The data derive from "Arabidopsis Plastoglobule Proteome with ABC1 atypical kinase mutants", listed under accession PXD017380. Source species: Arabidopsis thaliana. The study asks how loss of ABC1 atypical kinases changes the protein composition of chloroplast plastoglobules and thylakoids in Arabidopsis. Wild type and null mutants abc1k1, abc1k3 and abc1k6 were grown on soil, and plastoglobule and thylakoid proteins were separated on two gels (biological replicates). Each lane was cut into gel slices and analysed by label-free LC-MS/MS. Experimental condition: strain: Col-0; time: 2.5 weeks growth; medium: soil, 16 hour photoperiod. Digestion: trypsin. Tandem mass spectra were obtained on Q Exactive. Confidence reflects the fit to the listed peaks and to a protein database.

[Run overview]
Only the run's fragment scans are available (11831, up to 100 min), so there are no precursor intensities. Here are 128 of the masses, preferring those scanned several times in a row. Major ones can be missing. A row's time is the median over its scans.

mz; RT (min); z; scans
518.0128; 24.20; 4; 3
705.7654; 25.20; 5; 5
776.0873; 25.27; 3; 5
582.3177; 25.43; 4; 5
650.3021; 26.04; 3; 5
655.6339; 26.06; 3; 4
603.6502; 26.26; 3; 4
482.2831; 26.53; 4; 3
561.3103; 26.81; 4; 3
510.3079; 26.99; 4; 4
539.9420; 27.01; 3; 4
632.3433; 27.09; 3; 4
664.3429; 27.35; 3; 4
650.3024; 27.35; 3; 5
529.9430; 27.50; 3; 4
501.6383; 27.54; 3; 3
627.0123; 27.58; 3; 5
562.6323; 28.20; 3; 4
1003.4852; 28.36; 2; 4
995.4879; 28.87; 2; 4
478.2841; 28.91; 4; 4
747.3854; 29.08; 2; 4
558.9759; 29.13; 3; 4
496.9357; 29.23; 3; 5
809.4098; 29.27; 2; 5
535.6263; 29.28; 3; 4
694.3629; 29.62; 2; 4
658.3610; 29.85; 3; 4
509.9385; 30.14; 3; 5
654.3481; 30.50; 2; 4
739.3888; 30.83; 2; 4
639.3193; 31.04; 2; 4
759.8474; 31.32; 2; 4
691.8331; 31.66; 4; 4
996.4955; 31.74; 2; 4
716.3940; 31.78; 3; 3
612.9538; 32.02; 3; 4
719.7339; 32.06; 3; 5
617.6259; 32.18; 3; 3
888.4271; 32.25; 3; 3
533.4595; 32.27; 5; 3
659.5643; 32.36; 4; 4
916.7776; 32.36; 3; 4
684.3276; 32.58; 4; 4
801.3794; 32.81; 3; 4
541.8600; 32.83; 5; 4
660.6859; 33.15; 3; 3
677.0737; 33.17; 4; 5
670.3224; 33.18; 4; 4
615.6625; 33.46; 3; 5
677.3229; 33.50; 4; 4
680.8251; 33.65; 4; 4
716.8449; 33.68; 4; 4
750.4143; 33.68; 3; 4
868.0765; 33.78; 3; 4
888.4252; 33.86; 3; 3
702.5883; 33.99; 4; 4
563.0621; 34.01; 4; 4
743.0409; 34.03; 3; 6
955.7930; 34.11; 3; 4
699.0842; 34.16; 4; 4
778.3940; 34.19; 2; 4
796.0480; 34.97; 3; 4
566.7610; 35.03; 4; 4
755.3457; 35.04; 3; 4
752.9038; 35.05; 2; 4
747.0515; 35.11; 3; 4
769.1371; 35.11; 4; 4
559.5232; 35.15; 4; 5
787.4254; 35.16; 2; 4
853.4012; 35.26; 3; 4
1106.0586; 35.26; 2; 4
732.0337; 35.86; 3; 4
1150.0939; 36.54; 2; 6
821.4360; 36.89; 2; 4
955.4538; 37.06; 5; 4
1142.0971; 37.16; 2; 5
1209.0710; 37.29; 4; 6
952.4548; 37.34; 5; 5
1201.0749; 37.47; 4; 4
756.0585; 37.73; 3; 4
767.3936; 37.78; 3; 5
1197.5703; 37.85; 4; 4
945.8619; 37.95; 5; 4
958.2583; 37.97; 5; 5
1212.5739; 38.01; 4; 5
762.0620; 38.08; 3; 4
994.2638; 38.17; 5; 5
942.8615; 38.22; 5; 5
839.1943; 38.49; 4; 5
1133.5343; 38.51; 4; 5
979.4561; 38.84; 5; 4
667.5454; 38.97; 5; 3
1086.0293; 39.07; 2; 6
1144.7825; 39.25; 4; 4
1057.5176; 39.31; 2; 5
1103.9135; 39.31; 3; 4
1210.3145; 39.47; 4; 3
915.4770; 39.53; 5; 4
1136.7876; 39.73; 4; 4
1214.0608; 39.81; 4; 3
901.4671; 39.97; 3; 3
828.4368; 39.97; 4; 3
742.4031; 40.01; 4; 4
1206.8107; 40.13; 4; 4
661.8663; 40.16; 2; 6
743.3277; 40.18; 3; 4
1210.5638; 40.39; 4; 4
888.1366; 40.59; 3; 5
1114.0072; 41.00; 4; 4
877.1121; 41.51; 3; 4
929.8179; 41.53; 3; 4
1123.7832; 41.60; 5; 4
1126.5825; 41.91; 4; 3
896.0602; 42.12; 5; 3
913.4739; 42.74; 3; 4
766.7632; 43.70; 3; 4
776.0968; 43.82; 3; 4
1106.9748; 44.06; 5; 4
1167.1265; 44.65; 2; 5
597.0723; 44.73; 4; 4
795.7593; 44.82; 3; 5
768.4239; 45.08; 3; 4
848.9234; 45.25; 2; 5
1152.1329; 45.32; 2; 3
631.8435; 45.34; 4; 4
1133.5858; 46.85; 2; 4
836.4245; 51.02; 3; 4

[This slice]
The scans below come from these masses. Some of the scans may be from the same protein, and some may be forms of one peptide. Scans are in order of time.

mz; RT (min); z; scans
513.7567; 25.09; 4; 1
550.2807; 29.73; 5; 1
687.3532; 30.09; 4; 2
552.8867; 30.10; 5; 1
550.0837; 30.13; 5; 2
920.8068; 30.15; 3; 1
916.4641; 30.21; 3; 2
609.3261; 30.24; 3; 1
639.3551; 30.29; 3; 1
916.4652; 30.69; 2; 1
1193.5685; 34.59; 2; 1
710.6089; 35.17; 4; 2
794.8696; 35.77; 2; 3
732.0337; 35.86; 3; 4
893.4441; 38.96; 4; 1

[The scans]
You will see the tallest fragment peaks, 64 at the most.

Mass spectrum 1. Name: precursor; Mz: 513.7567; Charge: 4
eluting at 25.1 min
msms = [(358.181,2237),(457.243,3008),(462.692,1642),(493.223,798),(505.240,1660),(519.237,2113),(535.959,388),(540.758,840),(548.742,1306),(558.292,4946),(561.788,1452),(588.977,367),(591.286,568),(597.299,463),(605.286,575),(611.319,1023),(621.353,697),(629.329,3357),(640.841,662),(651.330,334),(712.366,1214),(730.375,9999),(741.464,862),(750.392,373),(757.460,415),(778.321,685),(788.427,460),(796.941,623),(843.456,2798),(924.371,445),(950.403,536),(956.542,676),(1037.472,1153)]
Likeliest peptide: TADGDEGGKHQLITATVN(-17.03)GGK
Probability: 40%
From: Oxygen-evolving enhancer protein 2-1, chloroplastic (PSBP1, Q42029) (or a close relative), if the peptide is right
Ions assigned:
457.243,y5
548.742,b11++
558.292,y6
588.977,y18+++
605.286,b12++
611.319,y7-H2O
629.329,y7
712.366,y8-H2O
730.375,y8
788.427,y16-NH3++
796.941,y16++
843.456,y9
950.403,b10-H2O
956.542,y10

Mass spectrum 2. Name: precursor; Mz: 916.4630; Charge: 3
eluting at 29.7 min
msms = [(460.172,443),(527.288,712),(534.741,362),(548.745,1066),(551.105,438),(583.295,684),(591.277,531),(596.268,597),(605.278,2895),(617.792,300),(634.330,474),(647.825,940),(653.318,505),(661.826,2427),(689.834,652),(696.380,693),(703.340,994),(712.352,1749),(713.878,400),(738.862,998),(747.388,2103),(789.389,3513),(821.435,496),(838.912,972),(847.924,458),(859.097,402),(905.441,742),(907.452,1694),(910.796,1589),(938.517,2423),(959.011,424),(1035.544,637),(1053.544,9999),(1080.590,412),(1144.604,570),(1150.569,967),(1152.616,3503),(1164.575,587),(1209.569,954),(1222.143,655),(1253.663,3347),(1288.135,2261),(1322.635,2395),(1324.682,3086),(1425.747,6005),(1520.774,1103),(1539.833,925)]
Likeliest peptide: TADGDEGGKHQLITATVN(+0.98)GGKLYIC(+57.02)K
Probability: 99%
From: Oxygen-evolving enhancer protein 2-1, chloroplastic (PSBP1, Q42029) (or a close relative)
Ions assigned:
460.172,b5
548.745,b11++
583.295,y4
596.268,b12-H2O++
605.278,b12++
653.318,b13-NH3++
661.826,b13++
696.380,y5
703.340,b14-H2O++
712.352,b14++
738.862,b15-H2O++
789.389,b16-H2O++
838.912,b17-H2O++
847.924,b17++
859.097,y24+++
905.441,b18++
910.796,precursor-NH3+++
938.517,y8
959.011,y17++
1053.544,y9
1144.604,y21++
1152.616,y10
1164.575,b23++
1209.569,b12
1253.663,y11
1288.135,y24++
1322.635,b13
1324.682,y12
1425.747,y13

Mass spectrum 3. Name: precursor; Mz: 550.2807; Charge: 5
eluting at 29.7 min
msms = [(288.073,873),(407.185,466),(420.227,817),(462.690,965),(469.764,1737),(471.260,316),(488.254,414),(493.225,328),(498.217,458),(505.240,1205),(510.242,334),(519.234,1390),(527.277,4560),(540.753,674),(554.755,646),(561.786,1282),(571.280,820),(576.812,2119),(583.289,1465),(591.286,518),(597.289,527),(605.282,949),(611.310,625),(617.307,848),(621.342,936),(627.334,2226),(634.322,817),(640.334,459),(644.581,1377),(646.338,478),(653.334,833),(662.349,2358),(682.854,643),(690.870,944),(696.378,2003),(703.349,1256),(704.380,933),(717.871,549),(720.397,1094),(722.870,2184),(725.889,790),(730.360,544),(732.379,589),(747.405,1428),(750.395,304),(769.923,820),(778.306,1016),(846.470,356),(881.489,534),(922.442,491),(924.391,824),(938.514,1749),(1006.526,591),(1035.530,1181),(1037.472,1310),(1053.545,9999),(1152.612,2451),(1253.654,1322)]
Same neutral mass as scan 2, in a different charge state and at about the same time. Recurring here: scan 2's b12++, y4, y5, y8, y9, y10 and y11.
Likeliest peptide: TADGDEGGKHQLITATVN(+0.98)GGKLYIC(+57.02)K
Probability: 90%
From: Oxygen-evolving enhancer protein 2-1, chloroplastic (PSBP1, Q42029) (or a close relative)
Ions assigned:
420.227,y3
469.764,y8++
527.277,y9++
576.812,y10++
583.289,y4
605.282,b12++
627.334,y11++
696.378,y5
703.349,b14-H2O++
704.380,y13-H2O++
720.397,y20+++
769.923,y14++
881.489,y7
938.514,y8
1053.545,y9
1152.612,y10
1253.654,y11

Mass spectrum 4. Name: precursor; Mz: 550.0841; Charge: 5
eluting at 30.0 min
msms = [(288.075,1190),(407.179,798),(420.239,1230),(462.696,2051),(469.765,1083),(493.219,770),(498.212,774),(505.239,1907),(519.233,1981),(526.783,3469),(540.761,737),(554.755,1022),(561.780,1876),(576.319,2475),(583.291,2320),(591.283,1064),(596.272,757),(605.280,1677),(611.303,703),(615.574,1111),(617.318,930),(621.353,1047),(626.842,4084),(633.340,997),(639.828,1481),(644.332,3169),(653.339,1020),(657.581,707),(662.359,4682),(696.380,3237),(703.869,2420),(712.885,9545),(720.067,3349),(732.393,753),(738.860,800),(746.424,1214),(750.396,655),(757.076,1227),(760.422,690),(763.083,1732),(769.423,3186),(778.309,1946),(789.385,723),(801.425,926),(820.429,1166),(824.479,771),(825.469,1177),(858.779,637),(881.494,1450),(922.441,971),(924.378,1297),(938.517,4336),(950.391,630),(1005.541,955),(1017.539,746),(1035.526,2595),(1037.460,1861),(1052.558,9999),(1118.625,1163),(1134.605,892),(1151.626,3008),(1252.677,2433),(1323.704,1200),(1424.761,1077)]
Relative to scan 3, the neutral mass is about 0.98 Da lighter. The peaks in common include scan 3's b12++, y4, y5, y7, y8 and y8++. Shifted by that mass, divided by the ion's charge: scan 3's y9 to 1052.558, y9++ to 526.783, y10 to 1151.626, y10++ to 576.319, y11 to 1252.677.
Likeliest peptide: TADGDEGGKHQLITATVNGGKLYIC(+57.02)K
Probability: 99%
From: Oxygen-evolving enhancer protein 2-1, chloroplastic (PSBP1, Q42029) (or a close relative)
Ions assigned:
469.765,y8++
526.783,y9++
576.319,y10++
583.291,y4
596.272,b12-H2O++
605.280,b12++
626.842,y11++
662.359,y12++
696.380,y5
712.885,y13++
720.067,y20+++
738.860,b15-H2O++
760.422,y14-H2O++
763.083,y21+++
769.423,y14++
789.385,b16-H2O++
801.425,y22+++
820.429,y23+++
824.479,y6
858.779,y24+++
881.494,y7
938.517,y8
950.391,b10-H2O
1035.526,y9-NH3
1052.558,y9
1134.605,y10-NH3
1151.626,y10
1252.677,y11
1323.704,y12
1424.761,y13

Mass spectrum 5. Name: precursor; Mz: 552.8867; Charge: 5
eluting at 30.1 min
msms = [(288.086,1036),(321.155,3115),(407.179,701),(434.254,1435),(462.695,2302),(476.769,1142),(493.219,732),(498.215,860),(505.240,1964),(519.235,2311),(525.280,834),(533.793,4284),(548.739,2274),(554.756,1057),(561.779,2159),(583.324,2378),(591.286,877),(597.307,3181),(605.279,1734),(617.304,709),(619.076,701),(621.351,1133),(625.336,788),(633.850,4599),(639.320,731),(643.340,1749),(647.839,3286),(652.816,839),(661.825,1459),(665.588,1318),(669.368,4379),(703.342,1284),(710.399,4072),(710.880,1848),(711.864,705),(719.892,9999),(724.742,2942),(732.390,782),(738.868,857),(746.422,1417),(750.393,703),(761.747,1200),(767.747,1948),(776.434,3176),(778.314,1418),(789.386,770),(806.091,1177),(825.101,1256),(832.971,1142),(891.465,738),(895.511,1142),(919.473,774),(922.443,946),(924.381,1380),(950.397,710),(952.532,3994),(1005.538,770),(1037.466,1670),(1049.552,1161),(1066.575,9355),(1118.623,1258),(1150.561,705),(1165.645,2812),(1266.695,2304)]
Compared with scan 4, the neutral mass is about 14.01 Da heavier. Recurring here: scan 4's b12++. Moved by the same mass, divided by the ion's charge: scan 4's y4 to 597.307, y5 to 710.399, y7 to 895.511, y8 to 952.532, y8++ to 476.769.
Likeliest peptide: TADGDEGGKHQLITATVNGGKLYIC(+71.04)K
Probability: 75%
From: Oxygen-evolving enhancer protein 2-1, chloroplastic (PSBP1, Q42029) (or a close relative), if the peptide is right
Ions assigned:
288.086,internal-DGD
321.155,y2
407.179,b9-H2O++
476.769,y8++
525.280,y9-NH3++
533.793,y9++
548.739,b11++
583.324,y10++
597.307,y4
605.279,b12++
625.336,y11-NH3++
633.850,y11++
652.816,b13-H2O++
661.825,b13++
669.368,y12++
703.342,b14-H2O++
710.399,y5
710.880,y13-H2O++
719.892,y13++
724.742,y20+++
738.868,b15-H2O++
767.747,y21+++
776.434,y14++
789.386,b16-H2O++
806.091,y22+++
825.101,y23+++
832.971,y15++
895.511,y7
950.397,b10-H2O
952.532,y8
1049.552,y9-NH3
1066.575,y9
1165.645,y10
1266.695,y11

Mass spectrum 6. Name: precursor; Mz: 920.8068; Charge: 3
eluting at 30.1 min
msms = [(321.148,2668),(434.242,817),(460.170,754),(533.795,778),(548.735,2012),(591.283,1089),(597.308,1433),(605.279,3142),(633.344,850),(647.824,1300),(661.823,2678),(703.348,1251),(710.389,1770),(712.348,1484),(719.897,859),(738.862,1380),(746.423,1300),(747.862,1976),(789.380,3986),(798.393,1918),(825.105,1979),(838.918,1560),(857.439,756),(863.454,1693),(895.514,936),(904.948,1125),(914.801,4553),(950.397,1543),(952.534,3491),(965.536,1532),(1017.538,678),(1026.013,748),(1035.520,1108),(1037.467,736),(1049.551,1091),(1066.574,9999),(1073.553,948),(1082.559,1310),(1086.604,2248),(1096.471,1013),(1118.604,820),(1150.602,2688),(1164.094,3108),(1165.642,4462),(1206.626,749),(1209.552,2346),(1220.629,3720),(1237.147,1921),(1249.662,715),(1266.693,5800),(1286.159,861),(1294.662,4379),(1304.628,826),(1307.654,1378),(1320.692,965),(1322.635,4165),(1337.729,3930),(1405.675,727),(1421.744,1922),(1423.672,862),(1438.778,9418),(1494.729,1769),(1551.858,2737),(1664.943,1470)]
Compared with scan 4, the neutral mass is about 14.01 Da heavier. Recurring here: scan 4's b12++. Shifted by that mass: scan 4's y4 to 597.308, y5 to 710.389, y7 to 895.514, y8 to 952.534, y9 to 1066.574.
Likeliest peptide: TADGDEGGKHQLITATVNGGKLYIC(+71.04)K
Probability: 90%
From: Oxygen-evolving enhancer protein 2-1, chloroplastic (PSBP1, Q42029) (or a close relative)
Ions assigned:
434.242,y3
460.170,b5
533.795,y9++
548.735,b11++
597.308,y4
605.279,b12++
661.823,b13++
703.348,b14-H2O++
710.389,y5
712.348,b14++
719.897,y13++
738.862,b15-H2O++
747.862,b15++
789.380,b16-H2O++
798.393,b16++
825.105,y23+++
838.918,b17-H2O++
895.514,y7
904.948,b18++
914.801,precursor-H2O+++
950.397,b10-H2O
952.534,y8
965.536,y17++
1026.013,b21++
1049.551,y9-NH3
1066.574,y9
1073.553,b22-H2O++
1082.559,b22++
1086.604,y20++
1096.471,b11
1164.094,b23++
1165.642,y10
1209.552,b12
1220.629,b24++
1237.147,y23++
1249.662,y11-NH3
1266.693,y11
1286.159,y24-NH3++
1294.662,y24++
1304.628,b13-H2O
1307.654,b25++
1320.692,y12-NH3
1322.635,b13
1337.729,y12
1405.675,b14-H2O
1421.744,y13-NH3
1423.672,b14
1438.778,y13
1494.729,b15
1551.858,y14
1664.943,y15

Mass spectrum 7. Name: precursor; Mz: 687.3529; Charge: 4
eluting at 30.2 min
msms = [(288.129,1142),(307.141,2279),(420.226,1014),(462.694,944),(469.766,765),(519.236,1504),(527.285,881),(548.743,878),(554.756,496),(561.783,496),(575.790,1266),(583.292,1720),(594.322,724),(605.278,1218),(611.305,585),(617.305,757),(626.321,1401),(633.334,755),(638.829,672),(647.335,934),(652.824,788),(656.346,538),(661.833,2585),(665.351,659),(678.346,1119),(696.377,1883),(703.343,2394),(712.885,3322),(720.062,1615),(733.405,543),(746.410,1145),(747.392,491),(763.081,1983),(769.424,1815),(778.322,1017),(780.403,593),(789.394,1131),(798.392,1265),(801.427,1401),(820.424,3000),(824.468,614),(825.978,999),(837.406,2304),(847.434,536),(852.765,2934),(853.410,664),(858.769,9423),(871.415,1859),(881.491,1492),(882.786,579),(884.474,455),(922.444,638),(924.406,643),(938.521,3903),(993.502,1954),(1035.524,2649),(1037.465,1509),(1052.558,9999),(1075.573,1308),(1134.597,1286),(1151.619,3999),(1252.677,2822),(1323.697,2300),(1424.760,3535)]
The same neutral mass as scan 4, at another charge and at about the same time. Shared peaks include scan 4's y13, y13++, y14++, y20+++, y21+++, y22+++, y23+++ and y24+++.
Likeliest peptide: TADGDEGGKHQLITATVNGGKLYIC(+57.02)K
Probability: 99%
From: Oxygen-evolving enhancer protein 2-1, chloroplastic (PSBP1, Q42029) (or a close relative)
Ions assigned:
307.141,y2
420.226,y3
469.766,y8++
548.743,b11++
583.292,y4
605.278,b12++
652.824,b13-H2O++
661.833,b13++
696.377,y5
703.343,b14-H2O++
712.885,y13++
720.062,y20+++
763.081,y21+++
769.424,y14++
789.394,b16-H2O++
798.392,b16++
801.427,y22+++
820.424,y23+++
824.468,y6
825.978,y15++
858.769,y24+++
881.491,y7
938.521,y8
1035.524,y9-NH3
1052.558,y9
1134.597,y10-NH3
1151.619,y10
1252.677,y11
1323.697,y12
1424.760,y13

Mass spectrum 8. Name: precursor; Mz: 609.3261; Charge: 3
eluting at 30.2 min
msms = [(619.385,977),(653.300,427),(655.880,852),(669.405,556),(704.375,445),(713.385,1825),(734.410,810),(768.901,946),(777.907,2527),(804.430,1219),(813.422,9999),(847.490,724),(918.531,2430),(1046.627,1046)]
Likeliest peptide: SLAEDTYKAIDKGSLSK
Probability: 99%
From: Outer envelope pore protein 16-1, chloroplastic (OEP161, Q9ZV24)
Ions assigned:
619.385,y6
655.880,y12++
704.375,y13-H2O++
713.385,y13++
734.410,y7
768.901,y14-H2O++
777.907,y14++
804.430,y15-H2O++
813.422,y15++
847.490,y8
918.531,y9
1046.627,y10

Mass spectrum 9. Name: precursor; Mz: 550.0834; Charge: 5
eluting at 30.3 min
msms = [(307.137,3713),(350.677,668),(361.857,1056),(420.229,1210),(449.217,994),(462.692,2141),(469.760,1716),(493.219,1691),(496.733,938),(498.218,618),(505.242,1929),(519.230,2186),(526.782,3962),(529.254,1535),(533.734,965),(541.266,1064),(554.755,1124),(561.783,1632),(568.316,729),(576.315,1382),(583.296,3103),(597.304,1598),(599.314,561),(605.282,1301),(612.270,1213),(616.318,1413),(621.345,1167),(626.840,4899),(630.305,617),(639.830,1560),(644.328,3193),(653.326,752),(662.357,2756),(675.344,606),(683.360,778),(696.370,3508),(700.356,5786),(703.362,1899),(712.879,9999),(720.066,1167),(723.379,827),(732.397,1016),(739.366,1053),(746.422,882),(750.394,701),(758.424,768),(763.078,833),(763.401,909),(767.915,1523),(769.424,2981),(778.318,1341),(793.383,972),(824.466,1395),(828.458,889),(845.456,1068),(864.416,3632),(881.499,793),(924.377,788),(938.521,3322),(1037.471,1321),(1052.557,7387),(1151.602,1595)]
Same neutral mass as scan 7, at another charge and at about the same time. Recurring here: scan 7's y8, y8++, y9, y10, y13++, y14++, y20+++ and y21+++.
Likeliest peptide: TADGDEGGKHQLITATVNGGKLYIC(+57.02)K
Probability: 99%
From: Oxygen-evolving enhancer protein 2-1, chloroplastic (PSBP1, Q42029) (or a close relative)
Ions assigned:
420.229,y3
469.760,y8++
526.782,y9++
576.315,y10++
583.296,y4
605.282,b12++
626.840,y11++
662.357,y12++
696.370,y5
712.879,y13++
720.066,y20+++
763.078,y21+++
769.424,y14++
824.466,y6
881.499,y7
938.521,y8
1052.557,y9
1151.602,y10

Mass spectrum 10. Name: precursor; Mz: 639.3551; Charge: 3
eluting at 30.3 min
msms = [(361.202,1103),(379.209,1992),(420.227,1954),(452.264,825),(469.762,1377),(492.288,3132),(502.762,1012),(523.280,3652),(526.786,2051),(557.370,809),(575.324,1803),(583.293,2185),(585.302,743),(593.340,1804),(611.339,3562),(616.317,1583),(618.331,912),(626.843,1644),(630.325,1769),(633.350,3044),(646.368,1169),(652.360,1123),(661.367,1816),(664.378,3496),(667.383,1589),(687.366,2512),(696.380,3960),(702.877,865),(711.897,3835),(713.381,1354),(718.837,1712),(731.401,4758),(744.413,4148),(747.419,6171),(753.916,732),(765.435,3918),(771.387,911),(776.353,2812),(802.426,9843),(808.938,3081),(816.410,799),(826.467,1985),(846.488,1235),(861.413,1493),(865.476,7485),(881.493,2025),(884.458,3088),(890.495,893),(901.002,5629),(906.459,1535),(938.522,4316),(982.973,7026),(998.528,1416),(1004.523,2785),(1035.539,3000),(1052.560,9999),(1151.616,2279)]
Against scan 9, this peptide measures about 830.34 Da lighter. Recurring here: scan 9's y5, y7, y8, y8++, y9, y9++, y10 and y11++.
Likeliest peptide: HQLITATVNGGKLYIC(+57.02)K
Probability: 99%
From: Oxygen-evolving enhancer protein 2-1, chloroplastic (PSBP1, Q42029) (or a close relative)
Ions assigned:
361.202,b3-H2O
379.209,b3
420.227,y3
469.762,y8++
492.288,b4
526.786,y9++
575.324,b5-H2O
583.293,y4
593.340,b5
618.331,y11-NH3++
626.843,y11++
633.350,precursor-H2O+++
646.368,b6-H2O
664.378,b6
667.383,b13++
696.380,y5
747.419,b7-H2O
765.435,b7
846.488,b8-H2O
881.493,y7
938.522,y8
1035.539,b10
1052.560,y9
1151.616,y10

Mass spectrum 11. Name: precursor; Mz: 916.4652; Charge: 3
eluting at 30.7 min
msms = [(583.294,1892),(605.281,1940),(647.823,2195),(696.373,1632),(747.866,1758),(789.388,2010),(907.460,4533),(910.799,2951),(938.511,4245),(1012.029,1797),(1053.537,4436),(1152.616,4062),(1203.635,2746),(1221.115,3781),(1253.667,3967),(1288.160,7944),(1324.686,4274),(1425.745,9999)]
The same precursor as scan 2. Shared peaks include scan 2's y5, y8, y9, y10, y11, y12, y13 and y24++.
Likeliest peptide: TADGDEGGKHQLITATVN(+0.98)GGKLYIC(+57.02)K
Probability: 90%
From: Oxygen-evolving enhancer protein 2-1, chloroplastic (PSBP1, Q42029) (or a close relative)
Ions assigned:
583.294,y4
605.281,b12++
696.373,y5
747.866,b15++
789.388,b16-H2O++
910.799,precursor-NH3+++
938.511,y8
1053.537,y9
1152.616,y10
1221.115,b24++
1253.667,y11
1288.160,y24++
1324.686,y12
1425.745,y13

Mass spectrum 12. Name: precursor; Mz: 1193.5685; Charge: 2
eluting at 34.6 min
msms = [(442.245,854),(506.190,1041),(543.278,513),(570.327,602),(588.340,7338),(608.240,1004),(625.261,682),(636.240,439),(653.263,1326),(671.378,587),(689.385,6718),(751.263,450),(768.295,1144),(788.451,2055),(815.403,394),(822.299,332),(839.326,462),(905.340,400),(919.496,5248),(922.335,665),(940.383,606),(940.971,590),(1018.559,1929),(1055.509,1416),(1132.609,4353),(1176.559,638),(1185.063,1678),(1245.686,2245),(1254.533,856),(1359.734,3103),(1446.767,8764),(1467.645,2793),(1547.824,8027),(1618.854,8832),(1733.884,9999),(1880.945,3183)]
Likeliest peptide: FEDNFDATSNLNVMVTPTDKK
Probability: 99%
From: Oxygen-evolving enhancer protein 2-1, chloroplastic (PSBP1, Q42029)
Ions assigned:
506.190,b4
570.327,y5-H2O
588.340,y5
625.261,a5
636.240,b5-NH3
653.263,b5
671.378,y6-H2O
689.385,y6
751.263,b6-NH3
768.295,b6
788.451,y7
822.299,b7-NH3
839.326,b7
919.496,y8
940.383,b8
940.971,y17++
1018.559,y9
1055.509,y19++
1132.609,y10
1185.063,precursor-NH3++
1245.686,y11
1254.533,b11
1359.734,y12
1446.767,y13
1467.645,b13
1547.824,y14
1618.854,y15
1733.884,y16
1880.945,y17

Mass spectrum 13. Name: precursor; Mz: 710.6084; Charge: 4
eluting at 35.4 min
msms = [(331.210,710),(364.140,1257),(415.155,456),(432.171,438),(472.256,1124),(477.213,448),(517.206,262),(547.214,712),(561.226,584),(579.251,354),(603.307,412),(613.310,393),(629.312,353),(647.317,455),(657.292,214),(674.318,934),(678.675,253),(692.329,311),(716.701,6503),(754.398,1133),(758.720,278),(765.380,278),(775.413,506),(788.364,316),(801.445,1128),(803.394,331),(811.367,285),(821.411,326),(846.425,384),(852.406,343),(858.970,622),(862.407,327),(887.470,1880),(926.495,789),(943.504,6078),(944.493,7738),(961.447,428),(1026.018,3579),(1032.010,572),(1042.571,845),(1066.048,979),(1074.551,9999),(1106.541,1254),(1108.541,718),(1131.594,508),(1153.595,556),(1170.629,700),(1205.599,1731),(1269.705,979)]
Likeliest peptide: TNTDFLPYNGDGFKVQVPAKW(+15.99)NPSK
Probability: 60%
Runners-up: TNTDFLPYNGDGFKVQVPAKWNP(+15.99)SK (confidence 10%)
From: Oxygen-evolving enhancer protein 2-1, chloroplastic (PSBP1, Q42029), if the peptide is right
Ions assigned (first sequence):
432.171,b4
472.256,y8++
547.214,internal-PYNGD
561.226,b5-H2O
613.310,internal-PAKW(+15.99)N
629.312,y5-H2O
647.317,y5
674.318,b6-H2O
692.329,b6
716.701,y19+++
754.398,y20+++
775.413,y6
801.445,y14++
887.470,y16++
943.504,y8
944.493,y17++
1026.018,y18++
1042.571,y9
1066.048,y19-NH3++
1074.551,y19++
1153.595,y10-NH3
1170.629,y10
1269.705,y11

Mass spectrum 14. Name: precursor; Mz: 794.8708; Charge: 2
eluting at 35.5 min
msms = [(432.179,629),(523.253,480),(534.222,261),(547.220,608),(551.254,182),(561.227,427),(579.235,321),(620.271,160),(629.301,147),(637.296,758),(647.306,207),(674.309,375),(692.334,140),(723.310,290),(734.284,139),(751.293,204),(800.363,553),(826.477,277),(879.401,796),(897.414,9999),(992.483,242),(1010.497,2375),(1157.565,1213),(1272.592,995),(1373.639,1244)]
Likeliest peptide: TNTDFLPYNGDGFK
Probability: 99%
From: Oxygen-evolving enhancer protein 2-1, chloroplastic (PSBP1, Q42029)
Ions assigned:
432.179,b4
523.253,y5
547.220,internal-PYNGD
561.227,b5-H2O
620.271,y6-NH3
637.296,y6
674.309,b6-H2O
692.334,b6
800.363,y7
879.401,y8-H2O
897.414,y8
992.483,y9-H2O
1010.497,y9
1157.565,y10
1272.592,y11
1373.639,y12

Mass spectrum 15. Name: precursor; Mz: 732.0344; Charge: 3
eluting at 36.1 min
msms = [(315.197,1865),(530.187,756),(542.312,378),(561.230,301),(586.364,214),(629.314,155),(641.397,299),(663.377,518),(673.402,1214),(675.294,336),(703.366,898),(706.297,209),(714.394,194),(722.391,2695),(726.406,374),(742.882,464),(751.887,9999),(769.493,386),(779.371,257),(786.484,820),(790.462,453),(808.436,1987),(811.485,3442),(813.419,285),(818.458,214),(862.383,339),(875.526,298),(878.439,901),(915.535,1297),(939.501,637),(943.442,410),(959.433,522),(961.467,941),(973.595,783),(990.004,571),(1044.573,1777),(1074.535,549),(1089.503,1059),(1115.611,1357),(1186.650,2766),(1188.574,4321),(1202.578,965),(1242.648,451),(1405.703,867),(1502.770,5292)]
Likeliest peptide: TNTDFLPYN(-17.03)GDGFKVQVPAK
Probability: 40%
From: Oxygen-evolving enhancer protein 2-1, chloroplastic (PSBP1, Q42029), if the peptide is right
Ions assigned:
315.197,y3
530.187,internal-PYN(-17.03)GD
561.230,b5-H2O
641.397,y6
675.294,b6-NH3
703.366,y13++
742.882,y14-H2O++
751.887,y14++
769.493,y7
808.436,y15++
973.595,y9
990.004,y18++
1242.648,y12
1405.703,y13
1502.770,y14

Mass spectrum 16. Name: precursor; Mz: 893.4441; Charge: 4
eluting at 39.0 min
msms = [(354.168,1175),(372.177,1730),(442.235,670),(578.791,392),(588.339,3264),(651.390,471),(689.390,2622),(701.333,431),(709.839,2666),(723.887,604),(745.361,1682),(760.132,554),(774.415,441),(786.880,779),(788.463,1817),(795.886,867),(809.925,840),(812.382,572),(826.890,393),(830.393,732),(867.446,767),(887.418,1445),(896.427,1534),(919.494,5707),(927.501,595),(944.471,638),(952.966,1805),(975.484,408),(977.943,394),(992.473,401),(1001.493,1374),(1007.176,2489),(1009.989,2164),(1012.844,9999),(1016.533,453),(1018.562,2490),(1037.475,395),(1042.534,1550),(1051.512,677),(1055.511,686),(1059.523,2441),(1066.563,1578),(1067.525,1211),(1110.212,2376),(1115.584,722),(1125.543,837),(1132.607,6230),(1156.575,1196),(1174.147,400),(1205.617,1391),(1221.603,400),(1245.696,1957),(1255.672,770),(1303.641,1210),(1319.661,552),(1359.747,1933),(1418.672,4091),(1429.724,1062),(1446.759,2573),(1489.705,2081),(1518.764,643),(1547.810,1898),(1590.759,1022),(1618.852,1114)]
Compared with scan 12, this peptide measures about 1184.62 Da heavier. Recurring here: scan 12's y9, y10, y11, y12, y13, y14, y15 and y19++.
Likeliest peptide: EIEYPGQVLRFEDNFDATSNLNVMVTPTDKK
Probability: 99%
From: Oxygen-evolving enhancer protein 2-1, chloroplastic (PSBP1, Q42029)
Ions assigned:
354.168,b3-H2O
372.177,b3
588.339,y5
689.390,y6
723.887,y13++
774.415,y14++
788.463,y7
809.925,y15++
867.446,y16++
919.494,y8
1012.844,y27+++
1018.562,y9
1055.511,y19++
1110.212,y29+++
1115.584,y10-NH3
1132.607,y10
1245.696,y11
1319.661,y23-NH3++
1359.747,y12
1429.724,y13-NH3
1446.759,y13
1518.764,y27++
1547.810,y14
1618.852,y15

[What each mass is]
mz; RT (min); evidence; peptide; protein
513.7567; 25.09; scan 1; TADGDEGGKHQLITATVN(-17.03)GGK (only a guess); PSBP1 (or a close relative), if the peptide is right
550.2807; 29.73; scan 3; TADGDEGGKHQLITATVN(+0.98)GGKLYIC(+57.02)K; PSBP1 (or a close relative)
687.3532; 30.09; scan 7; TADGDEGGKHQLITATVNGGKLYIC(+57.02)K; PSBP1 (or a close relative)
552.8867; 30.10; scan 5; TADGDEGGKHQLITATVNGGKLYIC(+71.04)K (uncertain); PSBP1 (or a close relative), if the peptide is right
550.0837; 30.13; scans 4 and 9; TADGDEGGKHQLITATVNGGKLYIC(+57.02)K; PSBP1 (or a close relative)
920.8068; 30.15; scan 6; TADGDEGGKHQLITATVNGGKLYIC(+71.04)K; PSBP1 (or a close relative)
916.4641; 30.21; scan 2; TADGDEGGKHQLITATVN(+0.98)GGKLYIC(+57.02)K; PSBP1 (or a close relative)
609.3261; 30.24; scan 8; SLAEDTYKAIDKGSLSK; OEP161
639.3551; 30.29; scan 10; HQLITATVNGGKLYIC(+57.02)K; PSBP1 (or a close relative)
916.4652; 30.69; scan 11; TADGDEGGKHQLITATVN(+0.98)GGKLYIC(+57.02)K; PSBP1 (or a close relative)
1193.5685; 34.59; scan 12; FEDNFDATSNLNVMVTPTDKK; PSBP1
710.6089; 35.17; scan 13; TNTDFLPYNGDGFKVQVPAKW(+15.99)NPSK (uncertain); PSBP1, if the peptide is right
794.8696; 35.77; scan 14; TNTDFLPYNGDGFK; PSBP1
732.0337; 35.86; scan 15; TNTDFLPYN(-17.03)GDGFKVQVPAK (only a guess); PSBP1, if the peptide is right
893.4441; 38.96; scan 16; EIEYPGQVLRFEDNFDATSNLNVMVTPTDKK; PSBP1

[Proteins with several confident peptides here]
- Scans 2, 3, 4, 6, 7, 9, 10, 11, 12, 14 and 16: 5 peptides of Oxygen-evolving enhancer protein 2-1, chloroplastic (PSBP1, Q42029). These scans cover residues 91-104, 116-146 and 212-237 of its 263 residues. 2 of the peptides could also come from a close relative. Scans 1, 5, 13 and 15 may belong here too.